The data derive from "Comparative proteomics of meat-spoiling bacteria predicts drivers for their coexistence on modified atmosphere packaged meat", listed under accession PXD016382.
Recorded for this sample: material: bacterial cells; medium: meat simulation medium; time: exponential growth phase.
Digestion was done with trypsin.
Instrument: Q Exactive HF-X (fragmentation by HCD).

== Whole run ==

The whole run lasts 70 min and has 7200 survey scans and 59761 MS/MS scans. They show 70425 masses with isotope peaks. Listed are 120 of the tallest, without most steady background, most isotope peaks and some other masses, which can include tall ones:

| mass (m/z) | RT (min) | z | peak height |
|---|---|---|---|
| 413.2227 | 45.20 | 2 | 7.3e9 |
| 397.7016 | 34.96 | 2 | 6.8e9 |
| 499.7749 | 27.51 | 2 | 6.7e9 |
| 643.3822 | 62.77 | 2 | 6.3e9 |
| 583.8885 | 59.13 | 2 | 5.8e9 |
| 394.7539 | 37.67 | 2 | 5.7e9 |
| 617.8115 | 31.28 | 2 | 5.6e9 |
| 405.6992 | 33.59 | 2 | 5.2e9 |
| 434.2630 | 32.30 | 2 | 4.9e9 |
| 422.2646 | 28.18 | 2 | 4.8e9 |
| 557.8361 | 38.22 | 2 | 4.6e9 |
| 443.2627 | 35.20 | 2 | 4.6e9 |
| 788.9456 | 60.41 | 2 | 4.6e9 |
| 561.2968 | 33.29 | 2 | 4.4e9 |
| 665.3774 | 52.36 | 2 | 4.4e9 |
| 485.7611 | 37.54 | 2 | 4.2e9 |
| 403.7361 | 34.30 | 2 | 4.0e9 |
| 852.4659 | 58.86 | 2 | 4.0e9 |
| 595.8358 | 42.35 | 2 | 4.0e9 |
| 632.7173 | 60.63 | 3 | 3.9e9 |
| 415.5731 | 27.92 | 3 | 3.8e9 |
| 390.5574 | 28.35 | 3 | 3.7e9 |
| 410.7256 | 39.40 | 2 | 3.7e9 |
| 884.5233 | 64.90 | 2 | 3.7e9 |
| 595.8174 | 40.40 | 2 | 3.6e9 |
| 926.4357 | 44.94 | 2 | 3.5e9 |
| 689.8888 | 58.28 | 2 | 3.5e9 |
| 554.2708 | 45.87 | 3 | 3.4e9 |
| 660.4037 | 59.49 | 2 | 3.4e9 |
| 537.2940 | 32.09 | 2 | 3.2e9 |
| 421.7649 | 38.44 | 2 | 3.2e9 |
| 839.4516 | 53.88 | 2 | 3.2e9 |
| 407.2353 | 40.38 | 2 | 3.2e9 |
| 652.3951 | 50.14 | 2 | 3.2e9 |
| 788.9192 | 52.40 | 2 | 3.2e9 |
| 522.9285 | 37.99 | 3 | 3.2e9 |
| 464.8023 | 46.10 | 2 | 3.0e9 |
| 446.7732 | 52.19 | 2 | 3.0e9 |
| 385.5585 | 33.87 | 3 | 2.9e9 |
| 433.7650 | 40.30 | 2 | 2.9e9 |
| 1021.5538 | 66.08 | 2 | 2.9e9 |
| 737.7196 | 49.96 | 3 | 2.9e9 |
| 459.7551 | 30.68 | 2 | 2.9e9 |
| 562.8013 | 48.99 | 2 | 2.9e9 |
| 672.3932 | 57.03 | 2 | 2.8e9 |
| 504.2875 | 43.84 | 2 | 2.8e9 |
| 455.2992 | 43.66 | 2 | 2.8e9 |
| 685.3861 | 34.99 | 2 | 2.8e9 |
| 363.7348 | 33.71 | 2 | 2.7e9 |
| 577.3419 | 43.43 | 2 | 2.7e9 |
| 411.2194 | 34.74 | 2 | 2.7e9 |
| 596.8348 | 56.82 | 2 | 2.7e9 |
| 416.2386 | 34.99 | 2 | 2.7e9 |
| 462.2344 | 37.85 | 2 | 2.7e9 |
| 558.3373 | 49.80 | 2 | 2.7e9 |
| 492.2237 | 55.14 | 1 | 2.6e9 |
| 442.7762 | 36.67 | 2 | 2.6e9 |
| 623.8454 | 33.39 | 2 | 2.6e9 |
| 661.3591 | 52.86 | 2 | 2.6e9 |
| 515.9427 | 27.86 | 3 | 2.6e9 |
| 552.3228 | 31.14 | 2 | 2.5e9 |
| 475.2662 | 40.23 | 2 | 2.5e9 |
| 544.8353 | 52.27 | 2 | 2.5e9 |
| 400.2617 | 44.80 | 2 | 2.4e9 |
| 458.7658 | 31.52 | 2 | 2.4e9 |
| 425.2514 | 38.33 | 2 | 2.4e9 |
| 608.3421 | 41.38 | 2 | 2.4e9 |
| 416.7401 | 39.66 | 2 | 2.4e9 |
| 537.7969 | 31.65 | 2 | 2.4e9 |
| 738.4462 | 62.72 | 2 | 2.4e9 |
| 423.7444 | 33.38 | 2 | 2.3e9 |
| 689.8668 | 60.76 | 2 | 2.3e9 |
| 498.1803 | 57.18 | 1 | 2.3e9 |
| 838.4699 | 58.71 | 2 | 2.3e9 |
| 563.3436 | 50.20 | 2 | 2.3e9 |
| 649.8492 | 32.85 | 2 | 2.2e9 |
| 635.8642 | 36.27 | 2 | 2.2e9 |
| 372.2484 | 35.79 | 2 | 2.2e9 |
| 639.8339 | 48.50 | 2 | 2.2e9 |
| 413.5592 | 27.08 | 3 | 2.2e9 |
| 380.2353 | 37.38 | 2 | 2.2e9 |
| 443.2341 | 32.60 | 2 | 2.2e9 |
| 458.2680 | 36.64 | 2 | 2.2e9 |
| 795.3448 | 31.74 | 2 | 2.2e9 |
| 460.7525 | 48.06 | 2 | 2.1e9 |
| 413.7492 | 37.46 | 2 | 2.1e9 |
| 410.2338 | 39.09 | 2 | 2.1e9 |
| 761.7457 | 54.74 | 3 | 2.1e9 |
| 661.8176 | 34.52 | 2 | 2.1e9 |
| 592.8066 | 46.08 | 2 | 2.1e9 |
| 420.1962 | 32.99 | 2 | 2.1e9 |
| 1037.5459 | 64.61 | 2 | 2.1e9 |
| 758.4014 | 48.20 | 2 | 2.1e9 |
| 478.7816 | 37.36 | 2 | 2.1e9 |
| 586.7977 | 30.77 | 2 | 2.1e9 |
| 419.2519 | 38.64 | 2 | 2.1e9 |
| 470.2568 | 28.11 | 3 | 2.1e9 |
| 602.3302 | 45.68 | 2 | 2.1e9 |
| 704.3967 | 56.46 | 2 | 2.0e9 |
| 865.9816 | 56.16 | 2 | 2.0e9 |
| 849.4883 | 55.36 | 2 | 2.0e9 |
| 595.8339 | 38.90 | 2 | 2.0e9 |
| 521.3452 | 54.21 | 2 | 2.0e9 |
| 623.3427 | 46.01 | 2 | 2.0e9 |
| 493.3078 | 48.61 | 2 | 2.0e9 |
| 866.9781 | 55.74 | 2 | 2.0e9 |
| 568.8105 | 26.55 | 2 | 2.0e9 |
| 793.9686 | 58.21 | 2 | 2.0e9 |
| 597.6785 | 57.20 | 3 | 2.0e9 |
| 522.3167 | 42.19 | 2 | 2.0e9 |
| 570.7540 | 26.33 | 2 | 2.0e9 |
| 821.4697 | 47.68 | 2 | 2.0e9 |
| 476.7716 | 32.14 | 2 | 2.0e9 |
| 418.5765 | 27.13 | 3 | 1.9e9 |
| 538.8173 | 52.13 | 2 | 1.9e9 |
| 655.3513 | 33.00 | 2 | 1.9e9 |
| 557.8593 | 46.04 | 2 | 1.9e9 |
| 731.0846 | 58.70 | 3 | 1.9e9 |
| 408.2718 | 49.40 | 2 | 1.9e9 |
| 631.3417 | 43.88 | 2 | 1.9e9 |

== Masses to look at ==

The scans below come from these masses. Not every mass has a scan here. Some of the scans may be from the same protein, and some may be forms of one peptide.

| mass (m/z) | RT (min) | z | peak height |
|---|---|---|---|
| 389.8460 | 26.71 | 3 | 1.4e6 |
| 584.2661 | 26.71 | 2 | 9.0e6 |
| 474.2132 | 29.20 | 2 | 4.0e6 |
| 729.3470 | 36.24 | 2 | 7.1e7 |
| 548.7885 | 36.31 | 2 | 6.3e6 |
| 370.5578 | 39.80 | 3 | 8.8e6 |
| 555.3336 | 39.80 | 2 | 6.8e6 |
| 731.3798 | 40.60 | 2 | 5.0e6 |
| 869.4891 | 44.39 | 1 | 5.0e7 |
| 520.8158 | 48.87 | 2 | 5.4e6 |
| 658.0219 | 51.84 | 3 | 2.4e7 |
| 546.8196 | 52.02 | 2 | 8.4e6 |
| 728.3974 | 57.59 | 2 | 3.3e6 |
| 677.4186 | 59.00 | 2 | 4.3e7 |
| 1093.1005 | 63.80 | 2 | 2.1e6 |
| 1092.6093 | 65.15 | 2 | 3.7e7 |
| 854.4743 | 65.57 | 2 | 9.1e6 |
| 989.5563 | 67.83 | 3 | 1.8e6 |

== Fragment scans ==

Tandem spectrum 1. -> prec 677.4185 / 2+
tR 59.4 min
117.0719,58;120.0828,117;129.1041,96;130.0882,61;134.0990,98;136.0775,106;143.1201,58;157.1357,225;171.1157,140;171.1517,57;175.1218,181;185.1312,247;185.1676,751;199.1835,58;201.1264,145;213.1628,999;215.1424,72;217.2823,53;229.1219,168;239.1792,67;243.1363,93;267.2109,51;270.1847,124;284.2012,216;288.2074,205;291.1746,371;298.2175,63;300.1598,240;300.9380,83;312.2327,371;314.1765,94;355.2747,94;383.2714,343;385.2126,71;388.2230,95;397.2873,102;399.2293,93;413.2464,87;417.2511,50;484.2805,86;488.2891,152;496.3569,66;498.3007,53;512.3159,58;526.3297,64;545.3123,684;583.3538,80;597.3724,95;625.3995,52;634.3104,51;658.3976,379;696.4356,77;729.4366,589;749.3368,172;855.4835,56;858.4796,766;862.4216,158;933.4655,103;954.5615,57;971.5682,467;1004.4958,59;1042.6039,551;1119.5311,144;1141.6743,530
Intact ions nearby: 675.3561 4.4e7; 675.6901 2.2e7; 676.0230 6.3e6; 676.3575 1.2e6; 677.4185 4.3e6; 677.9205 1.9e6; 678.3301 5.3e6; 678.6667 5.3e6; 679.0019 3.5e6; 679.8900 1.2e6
Assignments: y1 = 175.1218 | y2 = 288.2074 | y3 = 417.2511 | y4 = 488.2891 | y5 = 545.3123 | y6 = 658.3976 | y7 = 729.4366 | y8 = 858.4796 | y9 = 971.5682 | y10 = 1042.6039 | y11 = 1141.6743 | b2 = 213.1628 | b3 = 312.2327 | b4 = 383.2714 | b5 = 496.3569 | b6 = 625.3995 | b7 = 696.4356 | a2 = 185.1676 | a4 = 355.2747 | internal VA-CO = 143.1201 | internal AL-CO = 157.1357 | internal VA = 171.1157 | internal AL = 185.1312 | internal LE-CO = 215.1424 | internal LE = 243.1363 | internal VVA = 270.1847 | internal VAL = 284.2012 | internal ALE = 314.1765 | internal ALEA = 385.2126 | internal VALE = 413.2464
Ranked matches:
1. IVVALEAIGAEIR, probability 0.99
From: Phenylalanine--tRNA ligase beta subunit (pheT, A0A1D2L887)

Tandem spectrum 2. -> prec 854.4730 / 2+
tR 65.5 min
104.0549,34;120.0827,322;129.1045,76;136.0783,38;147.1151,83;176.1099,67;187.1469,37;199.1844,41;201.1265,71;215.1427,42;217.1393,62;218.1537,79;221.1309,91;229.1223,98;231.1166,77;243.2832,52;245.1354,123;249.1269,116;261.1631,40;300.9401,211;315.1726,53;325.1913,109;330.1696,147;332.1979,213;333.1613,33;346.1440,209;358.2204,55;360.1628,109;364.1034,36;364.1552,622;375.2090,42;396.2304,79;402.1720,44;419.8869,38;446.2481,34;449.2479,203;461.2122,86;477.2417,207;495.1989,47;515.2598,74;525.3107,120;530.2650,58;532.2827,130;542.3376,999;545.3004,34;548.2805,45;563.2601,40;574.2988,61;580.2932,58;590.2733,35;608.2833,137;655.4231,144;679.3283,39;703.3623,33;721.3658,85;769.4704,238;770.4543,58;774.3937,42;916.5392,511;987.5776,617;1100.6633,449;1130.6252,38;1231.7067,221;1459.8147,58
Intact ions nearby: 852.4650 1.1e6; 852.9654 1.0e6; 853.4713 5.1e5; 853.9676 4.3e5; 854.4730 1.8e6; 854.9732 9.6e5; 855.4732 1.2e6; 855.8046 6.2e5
Assignments: y1 = 147.1151 | y2 = 218.1537 | y3 = 332.1979 | y5 = 542.3376 | y6 = 655.4231 | y7 = 769.4704 | y8 = 916.5392 | y9 = 987.5776 | y10 = 1100.6633 | y11 = 1231.7067 | y13 = 1459.8147 | b2 = 249.1269 | b3 = 364.1552 | b4 = 477.2417 | b5 = 608.2833 | b6 = 721.3658 | y1-H2O = 129.1045 | y2-NH3 = 201.1265 | y3-NH3 = 315.1726 | y5-NH3 = 525.3107 | b2-H2O = 231.1166 | b3-H2O = 346.1440 | b5-H2O = 590.2733 | b6-H2O = 703.3623 | b7-H2O = 774.3937 | a2 = 221.1309 | a4 = 449.2479 | a5 = 580.2932 | internal LM-CO = 217.1393 | internal DL = 229.1223 | internal LM = 245.1354 | internal NLP = 325.1913 | internal TDL = 330.1696 | internal AFN = 333.1613 | internal LML = 358.2204 | internal DLM = 360.1628 | internal FNL = 375.2090 | internal PINA = 396.2304 | internal LAFN = 446.2481 | internal TDLM = 461.2122 | immonium M = 104.0549 | immonium F = 120.0827
Ranked matches:
1. FTDLMLAFNLPINAK, probability 0.99
From: ABC transporter ATP-binding protein (BTBSAS_40018, A0A1D2K9G5)

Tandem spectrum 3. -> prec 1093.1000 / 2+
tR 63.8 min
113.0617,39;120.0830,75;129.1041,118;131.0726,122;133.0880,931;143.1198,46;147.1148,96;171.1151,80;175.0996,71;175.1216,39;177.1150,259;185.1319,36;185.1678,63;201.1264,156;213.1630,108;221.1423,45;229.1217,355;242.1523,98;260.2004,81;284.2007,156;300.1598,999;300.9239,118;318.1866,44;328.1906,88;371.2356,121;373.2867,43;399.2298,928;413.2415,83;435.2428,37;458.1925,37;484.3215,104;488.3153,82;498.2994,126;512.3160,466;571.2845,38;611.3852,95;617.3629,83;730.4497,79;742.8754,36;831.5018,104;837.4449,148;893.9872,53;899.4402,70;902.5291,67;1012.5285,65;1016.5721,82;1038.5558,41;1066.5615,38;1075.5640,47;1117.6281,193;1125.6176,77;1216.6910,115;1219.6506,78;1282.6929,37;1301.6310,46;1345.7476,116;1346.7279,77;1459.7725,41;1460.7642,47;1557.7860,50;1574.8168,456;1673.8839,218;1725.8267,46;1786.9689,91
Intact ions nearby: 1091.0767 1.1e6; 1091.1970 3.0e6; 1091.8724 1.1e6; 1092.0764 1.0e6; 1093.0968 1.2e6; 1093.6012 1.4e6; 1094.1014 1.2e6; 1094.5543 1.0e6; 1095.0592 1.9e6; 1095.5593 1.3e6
Assignments: y1 = 147.1148 | y2 = 260.2004 | y3 = 373.2867 | y4 = 488.3153 | y5 = 617.3629 | y6 = 730.4497 | y7 = 831.5018 | y8 = 902.5291 | y9 = 1016.5721 | y10 = 1117.6281 | y11 = 1216.6910 | y12 = 1345.7476 | y13 = 1460.7642 | y14 = 1574.8168 | y15 = 1673.8839 | y15²⁺ = 837.4449 | y16 = 1786.9689 | y16²⁺ = 893.9872 | b2 = 229.1217 | b3 = 300.1598 | b4 = 399.2298 | b5 = 512.3160 | b6 = 611.3852 | y1-H2O = 129.1041 | y14-NH3 = 1557.7860 | a2 = 201.1264 | a4 = 371.2356 | a5 = 484.3215 | internal AV-CO = 143.1198 | internal AV = 171.1151 | internal IA = 185.1319 | internal VL-CO = 185.1678 | internal VL = 213.1630 | internal IAV = 284.2007 | internal VNN(+0.98)E = 458.1925
Ranked matches:
1. DIAVLVNN(+0.98)EVTNATLEDIIK, probability 0.75
2. DIAVLVN(+0.98)NEVTNATLEDIIK, probability 0.20
The peaks do not settle the modification site.
From: Phenylalanine--tRNA ligase beta subunit (pheT, A0A1D2L887)

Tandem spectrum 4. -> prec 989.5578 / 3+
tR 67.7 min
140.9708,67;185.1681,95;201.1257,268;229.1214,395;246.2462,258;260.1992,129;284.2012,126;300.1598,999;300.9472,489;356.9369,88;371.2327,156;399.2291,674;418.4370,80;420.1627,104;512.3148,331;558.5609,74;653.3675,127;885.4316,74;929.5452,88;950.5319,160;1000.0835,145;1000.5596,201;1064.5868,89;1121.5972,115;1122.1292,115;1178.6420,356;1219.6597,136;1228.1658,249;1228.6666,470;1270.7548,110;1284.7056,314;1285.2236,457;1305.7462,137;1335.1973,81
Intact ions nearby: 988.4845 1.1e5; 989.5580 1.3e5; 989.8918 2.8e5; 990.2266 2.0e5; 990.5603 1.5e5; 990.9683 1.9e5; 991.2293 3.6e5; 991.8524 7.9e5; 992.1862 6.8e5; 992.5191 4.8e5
Assignments: y2 = 260.1992 | y9 = 929.5452 | y12 = 1270.7548 | y18²⁺ = 950.5319 | y19²⁺ = 1000.0835 | y20²⁺ = 1064.5868 | y21²⁺ = 1121.5972 | y22²⁺ = 1178.6420 | y23²⁺ = 1228.1658 | y24²⁺ = 1284.7056 | b2 = 229.1214 | b3 = 300.1598 | b4 = 399.2291 | b5 = 512.3148 | y23-NH3²⁺ = 1219.6597 | a2 = 201.1257 | a4 = 371.2327 | internal IAV = 284.2012 | y23²⁺ 13C = 1228.6666
Ranked matches:
1. DIAVLVNNEVTNATLEDIIKENAGGLLK, probability 0.90
From: Phenylalanine--tRNA ligase beta subunit (pheT, A0A1D2L887)

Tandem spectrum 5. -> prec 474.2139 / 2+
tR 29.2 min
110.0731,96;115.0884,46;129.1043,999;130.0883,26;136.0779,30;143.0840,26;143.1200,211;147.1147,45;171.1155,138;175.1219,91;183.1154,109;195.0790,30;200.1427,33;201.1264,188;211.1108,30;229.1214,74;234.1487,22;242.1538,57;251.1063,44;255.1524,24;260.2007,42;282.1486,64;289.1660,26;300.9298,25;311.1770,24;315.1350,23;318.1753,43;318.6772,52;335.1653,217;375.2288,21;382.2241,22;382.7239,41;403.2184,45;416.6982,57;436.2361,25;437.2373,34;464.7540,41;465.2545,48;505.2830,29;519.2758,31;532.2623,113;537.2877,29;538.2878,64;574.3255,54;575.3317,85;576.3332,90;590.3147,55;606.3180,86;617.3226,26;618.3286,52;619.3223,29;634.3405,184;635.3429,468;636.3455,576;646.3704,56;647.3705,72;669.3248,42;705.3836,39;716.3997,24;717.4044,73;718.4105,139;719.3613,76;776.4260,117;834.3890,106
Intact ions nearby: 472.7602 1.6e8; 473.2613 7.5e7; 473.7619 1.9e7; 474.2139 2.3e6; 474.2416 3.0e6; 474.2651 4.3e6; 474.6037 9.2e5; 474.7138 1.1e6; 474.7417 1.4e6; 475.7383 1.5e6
Assignments: y1 = 175.1219 | y3 = 403.2184 | y4 = 532.2623 | y5 = 669.3248 | y5²⁺ = 335.1653 | y6²⁺ = 416.6982 | y2-NH3 = 255.1524 | a2 = 251.1063 | immonium H = 110.0731 | immonium Y = 136.0779
Ranked matches:
1. N(+0.98)YHEMPR, probability 0.85
From: Phenylalanine--tRNA ligase beta subunit (pheT, A0A1D2L887)

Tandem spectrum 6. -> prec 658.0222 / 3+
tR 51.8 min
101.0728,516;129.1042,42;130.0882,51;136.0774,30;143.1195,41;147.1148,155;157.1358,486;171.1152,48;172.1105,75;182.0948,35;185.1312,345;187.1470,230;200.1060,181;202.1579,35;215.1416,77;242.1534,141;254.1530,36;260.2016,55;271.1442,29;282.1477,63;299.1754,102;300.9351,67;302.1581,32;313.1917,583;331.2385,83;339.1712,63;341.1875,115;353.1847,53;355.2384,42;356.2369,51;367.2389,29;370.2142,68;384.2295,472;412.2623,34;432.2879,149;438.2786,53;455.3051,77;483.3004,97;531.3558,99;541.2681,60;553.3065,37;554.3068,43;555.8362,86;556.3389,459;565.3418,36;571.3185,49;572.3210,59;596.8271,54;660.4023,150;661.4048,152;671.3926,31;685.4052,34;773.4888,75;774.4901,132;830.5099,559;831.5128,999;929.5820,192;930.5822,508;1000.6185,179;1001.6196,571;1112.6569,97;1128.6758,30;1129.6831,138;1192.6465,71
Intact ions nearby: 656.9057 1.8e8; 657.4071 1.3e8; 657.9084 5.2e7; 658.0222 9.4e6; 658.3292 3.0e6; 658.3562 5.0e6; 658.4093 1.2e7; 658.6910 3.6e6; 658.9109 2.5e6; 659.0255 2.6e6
Assignments: y1 = 147.1148 | y11 = 1192.6465 | y11²⁺ = 596.8271 | b2 = 215.1416 | y1-H2O = 129.1042 | y1-NH3 = 130.0882 | a2 = 187.1470 | immonium Q = 101.0728 | immonium Y = 136.0774
Ranked matches:
1. TIMGLYTPDQGEVLIHGK, probability 0.60
From: ABC transporter ATP-binding protein (BTBSAS_40018, A0A1D2K9G5), if the peptide is right
Another precursor seems to contribute: ALQAVGLEVTAIK (2+, m/z 656.91): b2 = 185.1312 | y2 = 260.2016 | b3 = 313.1917 | y3 = 331.2385 | b4 = 384.2295 | y4 = 432.2879 | b5 = 483.3004 | y5 = 531.3558 | y6 = 660.4023 | y7 = 773.4888 | y8 = 830.5099 | y9 = 929.5820 | y10 = 1000.6185 | y11 = 1128.6758

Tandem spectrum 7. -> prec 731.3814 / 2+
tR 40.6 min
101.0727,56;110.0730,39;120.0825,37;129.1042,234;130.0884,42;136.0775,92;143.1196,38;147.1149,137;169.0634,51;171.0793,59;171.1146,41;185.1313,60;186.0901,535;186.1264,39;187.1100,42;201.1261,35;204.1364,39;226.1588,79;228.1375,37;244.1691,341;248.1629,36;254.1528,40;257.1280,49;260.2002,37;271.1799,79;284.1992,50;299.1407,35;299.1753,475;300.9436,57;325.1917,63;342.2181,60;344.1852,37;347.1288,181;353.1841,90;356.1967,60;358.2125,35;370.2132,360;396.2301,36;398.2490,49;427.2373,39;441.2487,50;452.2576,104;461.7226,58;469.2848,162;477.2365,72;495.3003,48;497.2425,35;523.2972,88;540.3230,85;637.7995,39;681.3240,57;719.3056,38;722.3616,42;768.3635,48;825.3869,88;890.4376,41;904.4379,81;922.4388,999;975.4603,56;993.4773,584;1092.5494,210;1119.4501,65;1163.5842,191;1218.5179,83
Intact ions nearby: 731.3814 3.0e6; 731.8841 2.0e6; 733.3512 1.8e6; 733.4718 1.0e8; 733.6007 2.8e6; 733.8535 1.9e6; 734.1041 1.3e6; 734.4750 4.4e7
Assignments: y1 = 147.1149 | y2 = 204.1364 | y5 = 477.2365 | y7 = 681.3240 | y8 = 768.3635 | y9 = 825.3869 | y10 = 922.4388 | y10²⁺ = 461.7226 | y11 = 993.4773 | y11²⁺ = 497.2425 | y12 = 1092.5494 | y13 = 1163.5842 | b2 = 186.0901 | b3 = 299.1753 | b4 = 370.2132 | b5 = 469.2848 | b6 = 540.3230 | y1-H2O = 129.1042 | y1-NH3 = 130.0884 | y2-H2O = 186.1264 | y2-NH3 = 187.1100 | y11-H2O = 975.4603 | b2-NH3 = 169.0634 | b4-NH3 = 353.1841 | b5-NH3 = 452.2576 | b6-NH3 = 523.2972 | a3 = 271.1799 | a4 = 342.2181 | internal AV-CO = 143.1196 | internal AV = 171.1146 | internal IA = 185.1313 | internal NI = 228.1375 | internal IAV = 284.1992 | internal PGSG = 299.1407 | internal VAPG = 325.1917 | immonium F = 120.0825
Ranked matches:
1. ANIAVAPGSGFGSEGK, probability 0.99
From: Aspartate aminotransferase (mtnE, A0A1D2LZ78)

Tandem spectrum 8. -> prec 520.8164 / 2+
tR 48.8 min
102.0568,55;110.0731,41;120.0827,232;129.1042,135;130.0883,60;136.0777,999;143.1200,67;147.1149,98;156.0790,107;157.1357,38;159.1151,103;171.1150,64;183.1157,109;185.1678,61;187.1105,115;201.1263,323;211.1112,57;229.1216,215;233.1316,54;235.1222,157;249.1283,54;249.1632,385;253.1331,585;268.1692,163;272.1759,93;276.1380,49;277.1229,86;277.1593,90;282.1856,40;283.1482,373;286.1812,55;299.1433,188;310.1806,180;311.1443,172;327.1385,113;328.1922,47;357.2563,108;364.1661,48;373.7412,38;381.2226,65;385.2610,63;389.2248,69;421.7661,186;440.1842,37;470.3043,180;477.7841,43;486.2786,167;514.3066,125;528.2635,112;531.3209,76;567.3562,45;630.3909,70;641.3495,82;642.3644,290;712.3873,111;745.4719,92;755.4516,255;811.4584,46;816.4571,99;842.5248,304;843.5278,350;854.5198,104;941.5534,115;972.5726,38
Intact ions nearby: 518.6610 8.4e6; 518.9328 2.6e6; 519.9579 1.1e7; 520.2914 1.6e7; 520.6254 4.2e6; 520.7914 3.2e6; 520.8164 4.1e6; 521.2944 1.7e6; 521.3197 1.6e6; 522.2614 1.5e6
Assignments: y2 = 272.1759 | y3 = 385.2610 | y4 = 514.3066 | y5 = 642.3644 | y6 = 755.4516 | y7 = 854.5198 | y8 = 941.5534 | b2 = 187.1105 | b3 = 286.1812 | b3-H2O = 268.1692 | a2 = 159.1151 | immonium E = 102.0568
Ranked matches:
1. VSVLQELPR, probability 0.99
From: Aspartate aminotransferase (mtnE, A0A1D2LZ78)

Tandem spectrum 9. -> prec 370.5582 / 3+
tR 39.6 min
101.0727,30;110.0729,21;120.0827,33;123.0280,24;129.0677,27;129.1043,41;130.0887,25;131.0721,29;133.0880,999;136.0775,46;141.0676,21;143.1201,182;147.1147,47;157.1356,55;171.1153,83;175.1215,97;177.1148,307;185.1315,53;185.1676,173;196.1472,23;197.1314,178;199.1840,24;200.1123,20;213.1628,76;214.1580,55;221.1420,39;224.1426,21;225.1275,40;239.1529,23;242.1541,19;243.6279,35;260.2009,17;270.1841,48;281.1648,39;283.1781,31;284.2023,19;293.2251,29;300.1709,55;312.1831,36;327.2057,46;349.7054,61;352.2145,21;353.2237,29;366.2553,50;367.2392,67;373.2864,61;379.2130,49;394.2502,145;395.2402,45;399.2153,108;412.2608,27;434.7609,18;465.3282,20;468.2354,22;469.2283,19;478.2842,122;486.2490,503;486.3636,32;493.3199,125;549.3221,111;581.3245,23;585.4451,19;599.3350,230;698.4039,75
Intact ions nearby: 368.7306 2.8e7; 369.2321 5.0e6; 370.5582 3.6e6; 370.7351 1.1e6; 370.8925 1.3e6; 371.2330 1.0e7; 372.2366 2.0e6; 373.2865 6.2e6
Assignments: y1 = 175.1215 | y2 = 312.1831 | y3 = 399.2153 | y3²⁺ = 200.1123 | y4 = 486.2490 | y4²⁺ = 243.6279 | y5 = 599.3350 | y5²⁺ = 300.1709 | y6 = 698.4039 | y6²⁺ = 349.7054 | y8²⁺ = 434.7609 | b2 = 242.1541 | b4 = 412.2608 | y4-H2O = 468.2354 | y5-H2O = 581.3245 | b2-H2O = 224.1426 | b2-NH3 = 225.1275 | b3-H2O = 281.1648 | b4-H2O = 394.2502 | b5-H2O = 493.3199 | a1 = 101.0727 | a2 = 214.1580 | internal GIV = 270.1841 | internal LGI = 284.2023 | immonium H = 110.0729
Ranked matches:
1. QLGIVLSSHR, probability 0.99
From: ABC transporter ATP-binding protein (BTBSAS_40018, A0A1D2K9G5)

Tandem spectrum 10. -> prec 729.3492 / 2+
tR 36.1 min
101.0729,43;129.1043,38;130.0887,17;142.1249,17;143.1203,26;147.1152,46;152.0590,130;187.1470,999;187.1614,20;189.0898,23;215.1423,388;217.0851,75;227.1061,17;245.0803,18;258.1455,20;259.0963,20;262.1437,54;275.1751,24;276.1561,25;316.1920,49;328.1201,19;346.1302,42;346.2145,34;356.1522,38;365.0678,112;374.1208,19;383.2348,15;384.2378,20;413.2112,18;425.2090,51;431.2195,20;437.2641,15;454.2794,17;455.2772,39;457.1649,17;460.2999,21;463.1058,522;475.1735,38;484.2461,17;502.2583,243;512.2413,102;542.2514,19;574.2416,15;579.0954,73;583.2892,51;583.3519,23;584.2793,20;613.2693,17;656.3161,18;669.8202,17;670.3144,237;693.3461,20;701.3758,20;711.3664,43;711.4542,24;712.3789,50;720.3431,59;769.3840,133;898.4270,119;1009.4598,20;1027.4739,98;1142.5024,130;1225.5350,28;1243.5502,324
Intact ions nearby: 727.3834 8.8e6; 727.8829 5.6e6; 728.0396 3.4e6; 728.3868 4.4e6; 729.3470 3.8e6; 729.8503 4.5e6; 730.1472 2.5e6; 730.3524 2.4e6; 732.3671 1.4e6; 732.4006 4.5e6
Assignments: y1 = 147.1152 | y2 = 262.1437 | y3 = 425.2090 | y4 = 512.2413 | y6 = 670.3144 | y7 = 769.3840 | y8 = 898.4270 | y9 = 1027.4739 | y10 = 1142.5024 | y11 = 1243.5502 | b2 = 215.1423 | b3 = 316.1920 | b4 = 431.2195 | y1-H2O = 129.1043 | y1-NH3 = 130.0887 | y9-H2O = 1009.4598 | y11-H2O = 1225.5350 | y11-H2O²⁺ = 613.2693 | y12-H2O²⁺ = 669.8202 | b4-H2O = 413.2112 | b5-H2O = 542.2514 | a2 = 187.1470 | precursor-H2O²⁺ = 720.3431 | internal TD-CO = 189.0898 | internal TD = 217.0851 | internal DE = 245.0803 | internal EE = 259.0963 | internal TDE-H2O = 328.1201 | internal TDE = 346.1302 | internal TDEE = 475.1735
Ranked matches:
1. TLTDEEVSASYDK, probability 0.99
From: Phenylalanine--tRNA ligase beta subunit (pheT, A0A1D2L887)

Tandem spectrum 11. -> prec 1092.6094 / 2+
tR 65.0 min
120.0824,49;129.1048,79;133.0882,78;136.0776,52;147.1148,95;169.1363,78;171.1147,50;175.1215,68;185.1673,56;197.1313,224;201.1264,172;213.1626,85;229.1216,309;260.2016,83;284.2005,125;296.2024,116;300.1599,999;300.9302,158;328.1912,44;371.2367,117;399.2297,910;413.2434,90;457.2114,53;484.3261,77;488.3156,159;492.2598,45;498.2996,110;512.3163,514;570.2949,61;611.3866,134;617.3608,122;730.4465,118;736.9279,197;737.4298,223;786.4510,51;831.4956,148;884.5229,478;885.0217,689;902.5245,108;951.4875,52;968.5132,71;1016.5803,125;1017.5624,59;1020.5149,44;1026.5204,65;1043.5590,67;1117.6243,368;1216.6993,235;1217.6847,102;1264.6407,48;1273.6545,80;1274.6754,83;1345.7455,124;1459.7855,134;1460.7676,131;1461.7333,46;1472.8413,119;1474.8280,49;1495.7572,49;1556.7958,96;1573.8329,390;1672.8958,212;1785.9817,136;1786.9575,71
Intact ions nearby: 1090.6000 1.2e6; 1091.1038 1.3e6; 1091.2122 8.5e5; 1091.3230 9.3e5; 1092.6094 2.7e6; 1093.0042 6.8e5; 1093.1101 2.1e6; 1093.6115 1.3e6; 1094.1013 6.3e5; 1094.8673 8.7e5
Against scan 4, the neutral mass is about 782.45 Da lighter. The peaks in common include that scan's b2, b3, b4, b5 and y2. Moved by the same mass: that scan's y12 to 488.3156 (y4 here).
Assignments: y1 = 147.1148 | y2 = 260.2016 | y4 = 488.3156 | y5 = 617.3608 | y6 = 730.4465 | y7 = 831.4956 | y9 = 1016.5803 | y10 = 1117.6243 | y11 = 1216.6993 | y12 = 1345.7455 | y13 = 1459.7855 | y14 = 1573.8329 | y15 = 1672.8958 | y16 = 1785.9817 | b2 = 229.1216 | b3 = 300.1599 | b4 = 399.2297 | b5 = 512.3163 | b6 = 611.3866 | b9 = 968.5132 | y1-H2O = 129.1048 | y8-H2O = 884.5229 | y14-NH3 = 1556.7958 | b9-NH3 = 951.4875 | a2 = 201.1264 | a4 = 371.2367 | internal AV = 171.1147 | internal VL-CO = 185.1673 | internal VL = 213.1626 | internal IAV = 284.2005 | internal VNNE = 457.2114
Ranked matches:
1. DIAVLVNNEVTNATLEDIIK, probability 0.99
From: Phenylalanine--tRNA ligase beta subunit (pheT, A0A1D2L887)

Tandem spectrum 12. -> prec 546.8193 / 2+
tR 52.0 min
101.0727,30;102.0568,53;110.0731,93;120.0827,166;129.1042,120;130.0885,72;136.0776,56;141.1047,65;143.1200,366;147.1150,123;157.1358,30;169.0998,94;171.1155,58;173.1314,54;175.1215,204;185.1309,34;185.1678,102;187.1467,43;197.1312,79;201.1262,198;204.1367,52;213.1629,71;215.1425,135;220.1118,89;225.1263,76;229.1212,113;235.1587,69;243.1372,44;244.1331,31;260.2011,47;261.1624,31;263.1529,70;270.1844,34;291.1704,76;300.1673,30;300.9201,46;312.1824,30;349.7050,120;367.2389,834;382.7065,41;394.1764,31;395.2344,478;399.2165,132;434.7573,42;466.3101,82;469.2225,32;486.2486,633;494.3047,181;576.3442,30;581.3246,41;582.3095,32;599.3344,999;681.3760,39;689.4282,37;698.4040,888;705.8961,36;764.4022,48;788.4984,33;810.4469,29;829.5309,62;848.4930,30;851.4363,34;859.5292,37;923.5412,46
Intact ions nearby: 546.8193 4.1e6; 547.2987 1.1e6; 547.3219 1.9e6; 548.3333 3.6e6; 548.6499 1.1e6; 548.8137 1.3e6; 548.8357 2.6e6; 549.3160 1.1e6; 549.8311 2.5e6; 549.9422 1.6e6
Relative to scan 9, this peptide measures about 17.03 Da lighter. Shared peaks include that scan's y2, y3, y4, y5, y5²⁺, y6, y6²⁺ and y8²⁺. Moved by the same mass: that scan's b2 to 225.1263, b4 to 395.2344.
Assignments: y1 = 175.1215 | y2 = 312.1824 | y3 = 399.2165 | y4 = 486.2486 | y5 = 599.3344 | y5²⁺ = 300.1673 | y6 = 698.4040 | y6²⁺ = 349.7050 | y8²⁺ = 434.7573 | b2 = 225.1263 | b4 = 395.2344 | b5 = 494.3047 | y4-NH3 = 469.2225 | y5-H2O = 581.3246 | y5-NH3 = 582.3095 | y6-NH3 = 681.3760 | a2 = 197.1312 | a4 = 367.2389 | a5 = 466.3101 | internal LG-CO = 143.1200 | internal LG = 171.1155 | internal LS-CO = 173.1314 | internal IV-CO = 185.1678 | internal LS = 201.1262 | internal IV = 213.1629 | internal GIV = 270.1844 | immonium Q = 101.0727 | immonium H = 110.0731
Ranked matches:
1. (-17.03)-QLGIVLSSHR, probability 0.99
From: ABC transporter ATP-binding protein (BTBSAS_40018, A0A1D2K9G5)

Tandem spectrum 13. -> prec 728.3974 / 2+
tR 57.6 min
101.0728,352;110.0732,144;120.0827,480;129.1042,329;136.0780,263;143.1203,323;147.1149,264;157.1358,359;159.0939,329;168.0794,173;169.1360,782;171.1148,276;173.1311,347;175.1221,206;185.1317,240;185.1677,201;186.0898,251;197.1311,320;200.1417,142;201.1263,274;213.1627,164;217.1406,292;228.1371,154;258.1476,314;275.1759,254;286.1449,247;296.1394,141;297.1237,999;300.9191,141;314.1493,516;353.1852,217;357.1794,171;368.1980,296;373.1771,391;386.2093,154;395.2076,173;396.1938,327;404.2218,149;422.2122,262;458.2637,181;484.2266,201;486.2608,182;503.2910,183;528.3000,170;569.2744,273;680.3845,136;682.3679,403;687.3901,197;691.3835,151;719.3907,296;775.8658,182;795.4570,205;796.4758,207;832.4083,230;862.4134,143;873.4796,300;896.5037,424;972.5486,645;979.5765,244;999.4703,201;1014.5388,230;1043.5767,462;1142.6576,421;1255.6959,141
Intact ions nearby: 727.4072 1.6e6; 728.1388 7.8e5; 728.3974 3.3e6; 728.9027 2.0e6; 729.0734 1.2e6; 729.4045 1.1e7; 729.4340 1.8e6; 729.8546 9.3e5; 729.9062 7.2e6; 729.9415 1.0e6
Assignments: y1 = 147.1149 | y2 = 275.1759 | y3 = 422.2122 | y5 = 682.3679 | y6 = 795.4570 | y7 = 896.5037 | y8 = 1043.5767 | y9 = 1142.6576 | b2 = 186.0898 | b3 = 314.1493 | y1-H2O = 129.1042 | y2-NH3 = 258.1476 | y8-CH4SO = 979.5765 | b2-H2O = 168.0794 | b3-H2O = 296.1394 | b3-NH3 = 297.1237 | b4-H2O = 395.2076 | b4-NH3 = 396.1938 | a1 = 101.0728 | precursor-H2O²⁺ = 719.3907 | immonium F = 120.0827
Ranked matches:
1. QGQVFTILFM(+15.99)QK, probability 0.99
From: ABC transporter ATP-binding protein (BTBSAS_40018, A0A1D2K9G5)

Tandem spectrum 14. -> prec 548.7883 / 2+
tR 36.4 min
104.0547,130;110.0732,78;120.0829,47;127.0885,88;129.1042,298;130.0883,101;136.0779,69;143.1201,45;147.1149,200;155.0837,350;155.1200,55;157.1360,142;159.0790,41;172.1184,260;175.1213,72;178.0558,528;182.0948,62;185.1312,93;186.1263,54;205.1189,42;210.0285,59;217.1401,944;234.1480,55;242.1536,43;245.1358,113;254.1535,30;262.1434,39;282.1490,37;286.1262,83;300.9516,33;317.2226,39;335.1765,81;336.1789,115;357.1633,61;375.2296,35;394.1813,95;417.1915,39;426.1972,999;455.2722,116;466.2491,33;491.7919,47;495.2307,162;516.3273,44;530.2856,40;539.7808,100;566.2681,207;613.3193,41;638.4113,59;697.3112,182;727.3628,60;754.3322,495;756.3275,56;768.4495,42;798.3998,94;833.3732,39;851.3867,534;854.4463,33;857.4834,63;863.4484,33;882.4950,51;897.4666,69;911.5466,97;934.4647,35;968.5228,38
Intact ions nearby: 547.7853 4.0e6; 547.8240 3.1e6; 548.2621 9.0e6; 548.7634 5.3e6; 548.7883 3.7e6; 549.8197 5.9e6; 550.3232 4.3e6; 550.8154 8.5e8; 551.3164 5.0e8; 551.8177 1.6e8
Assignments: y1 = 175.1213 | y3 = 466.2491 | y4 = 613.3193 | y5 = 727.3628 | y6 = 798.3998 | y7 = 897.4666 | b2-H2O = 182.0948 | b3-NH3 = 282.1490 | precursor-H2O²⁺ = 539.7808 | immonium F = 120.0829 | immonium Y = 136.0779
Ranked matches:
1. QAVANFYQR, probability 0.90
From: Aspartate aminotransferase (mtnE, A0A1D2LZ78)
Another precursor seems to contribute: MIPGMATC(+57.02)SK (2+, m/z 548.26): y1 = 147.1149 | y2 = 234.1480 | b2 = 245.1358 | y3 = 394.1813 | y4 = 495.2307 | y5 = 566.2681 | y6 = 697.3112 | y7 = 754.3322 | y8 = 851.3867

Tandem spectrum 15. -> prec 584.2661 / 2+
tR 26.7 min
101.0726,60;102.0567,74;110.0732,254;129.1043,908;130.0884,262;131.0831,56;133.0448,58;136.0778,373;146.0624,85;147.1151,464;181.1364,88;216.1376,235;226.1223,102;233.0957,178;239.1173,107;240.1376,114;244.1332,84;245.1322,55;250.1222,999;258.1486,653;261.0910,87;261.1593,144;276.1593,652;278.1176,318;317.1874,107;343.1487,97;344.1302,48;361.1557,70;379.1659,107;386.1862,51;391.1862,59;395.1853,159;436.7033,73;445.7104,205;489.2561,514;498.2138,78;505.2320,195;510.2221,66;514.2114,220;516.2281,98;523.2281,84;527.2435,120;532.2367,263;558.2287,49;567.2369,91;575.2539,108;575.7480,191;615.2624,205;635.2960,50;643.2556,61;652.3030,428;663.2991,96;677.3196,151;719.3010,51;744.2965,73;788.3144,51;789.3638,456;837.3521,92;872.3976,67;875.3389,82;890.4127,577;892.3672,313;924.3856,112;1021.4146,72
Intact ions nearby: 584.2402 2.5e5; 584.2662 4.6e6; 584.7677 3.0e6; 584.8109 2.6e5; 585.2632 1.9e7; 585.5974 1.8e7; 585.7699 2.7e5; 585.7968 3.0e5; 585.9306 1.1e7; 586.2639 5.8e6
Assignments: y1 = 147.1151 | y2 = 276.1593 | y3 = 391.1862 | y4 = 505.2320 | y5 = 652.3030 | y6 = 789.3638 | y6²⁺ = 395.1853 | y7 = 890.4127 | y7²⁺ = 445.7104 | y8²⁺ = 527.2435 | b2 = 278.1176 | b3 = 379.1659 | b4 = 516.2281 | b5 = 663.2991 | b7 = 892.3672 | b8 = 1021.4146 | y1-H2O = 129.1043 | y1-NH3 = 130.0884 | y2-H2O = 258.1486 | y7-H2O = 872.3976 | y7-H2O²⁺ = 436.7033 | b2-NH3 = 261.0910 | b3-H2O = 361.1557 | b4-H2O = 498.2138 | b7-NH3 = 875.3389 | a2 = 250.1222 | precursor-H2O²⁺ = 575.2539 | precursor-NH3²⁺ = 575.7480 | internal TH = 239.1173 | internal THF = 386.1862 | internal HFND = 514.2114 | immonium E = 102.0567 | immonium H = 110.0732 | immonium Y = 136.0778
Ranked matches:
1. NYTHFNDEK, probability 0.99
From: ABC transporter ATP-binding protein (BTBSAS_40018, A0A1D2K9G5)

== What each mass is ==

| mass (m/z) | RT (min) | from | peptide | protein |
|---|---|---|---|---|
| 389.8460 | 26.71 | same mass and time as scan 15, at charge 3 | NYTHFNDEK | ABC transporter ATP-binding protein (A0A1D2K9G5) |
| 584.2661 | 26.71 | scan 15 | NYTHFNDEK | ABC transporter ATP-binding protein (A0A1D2K9G5) |
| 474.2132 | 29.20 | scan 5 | N(+0.98)YHEMPR | pheT |
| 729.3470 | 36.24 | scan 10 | TLTDEEVSASYDK | pheT |
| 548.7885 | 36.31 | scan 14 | QAVANFYQR | mtnE |
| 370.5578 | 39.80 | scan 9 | QLGIVLSSHR | ABC transporter ATP-binding protein (A0A1D2K9G5) |
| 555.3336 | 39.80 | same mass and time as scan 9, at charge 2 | QLGIVLSSHR | ABC transporter ATP-binding protein (A0A1D2K9G5) |
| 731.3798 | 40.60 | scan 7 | ANIAVAPGSGFGSEGK | mtnE |
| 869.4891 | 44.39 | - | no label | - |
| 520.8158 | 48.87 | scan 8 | VSVLQELPR | mtnE |
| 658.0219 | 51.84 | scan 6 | TIMGLYTPDQGEVLIHGK (uncertain) | ABC transporter ATP-binding protein (A0A1D2K9G5), if the peptide is right |
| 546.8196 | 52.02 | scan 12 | (-17.03)-QLGIVLSSHR | ABC transporter ATP-binding protein (A0A1D2K9G5) |
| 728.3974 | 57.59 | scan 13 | QGQVFTILFM(+15.99)QK | ABC transporter ATP-binding protein (A0A1D2K9G5) |
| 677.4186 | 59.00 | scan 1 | IVVALEAIGAEIR | pheT |
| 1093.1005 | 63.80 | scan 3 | DIAVLVNN(+0.98)EVTNATLEDIIK (site uncertain) | pheT |
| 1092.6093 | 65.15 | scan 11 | DIAVLVNNEVTNATLEDIIK | pheT |
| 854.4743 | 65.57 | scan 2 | FTDLMLAFNLPINAK | ABC transporter ATP-binding protein (A0A1D2K9G5) |
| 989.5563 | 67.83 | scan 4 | DIAVLVNNEVTNATLEDIIKENAGGLLK | pheT |

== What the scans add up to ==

- Scans 1, 3, 4, 5, 10 and 11: 5 peptides of Phenylalanine--tRNA ligase beta subunit (pheT, A0A1D2L887). These scans cover residues 705-711, 718-745 and 777-802 of its 802 residues.
- Scans 2, 9, 12, 13 and 15: 4 peptides of ABC transporter ATP-binding protein (BTBSAS_40018, A0A1D2K9G5). These scans cover residues 99-122, 176-185 and 243-254 of its 290 residues. Scan 6 may belong here too.
- Scans 7, 8 and 14: 3 peptides of Aspartate aminotransferase (mtnE, A0A1D2LZ78). These scans cover residues 78-86, 348-363 and 368-376 of its 390 residues.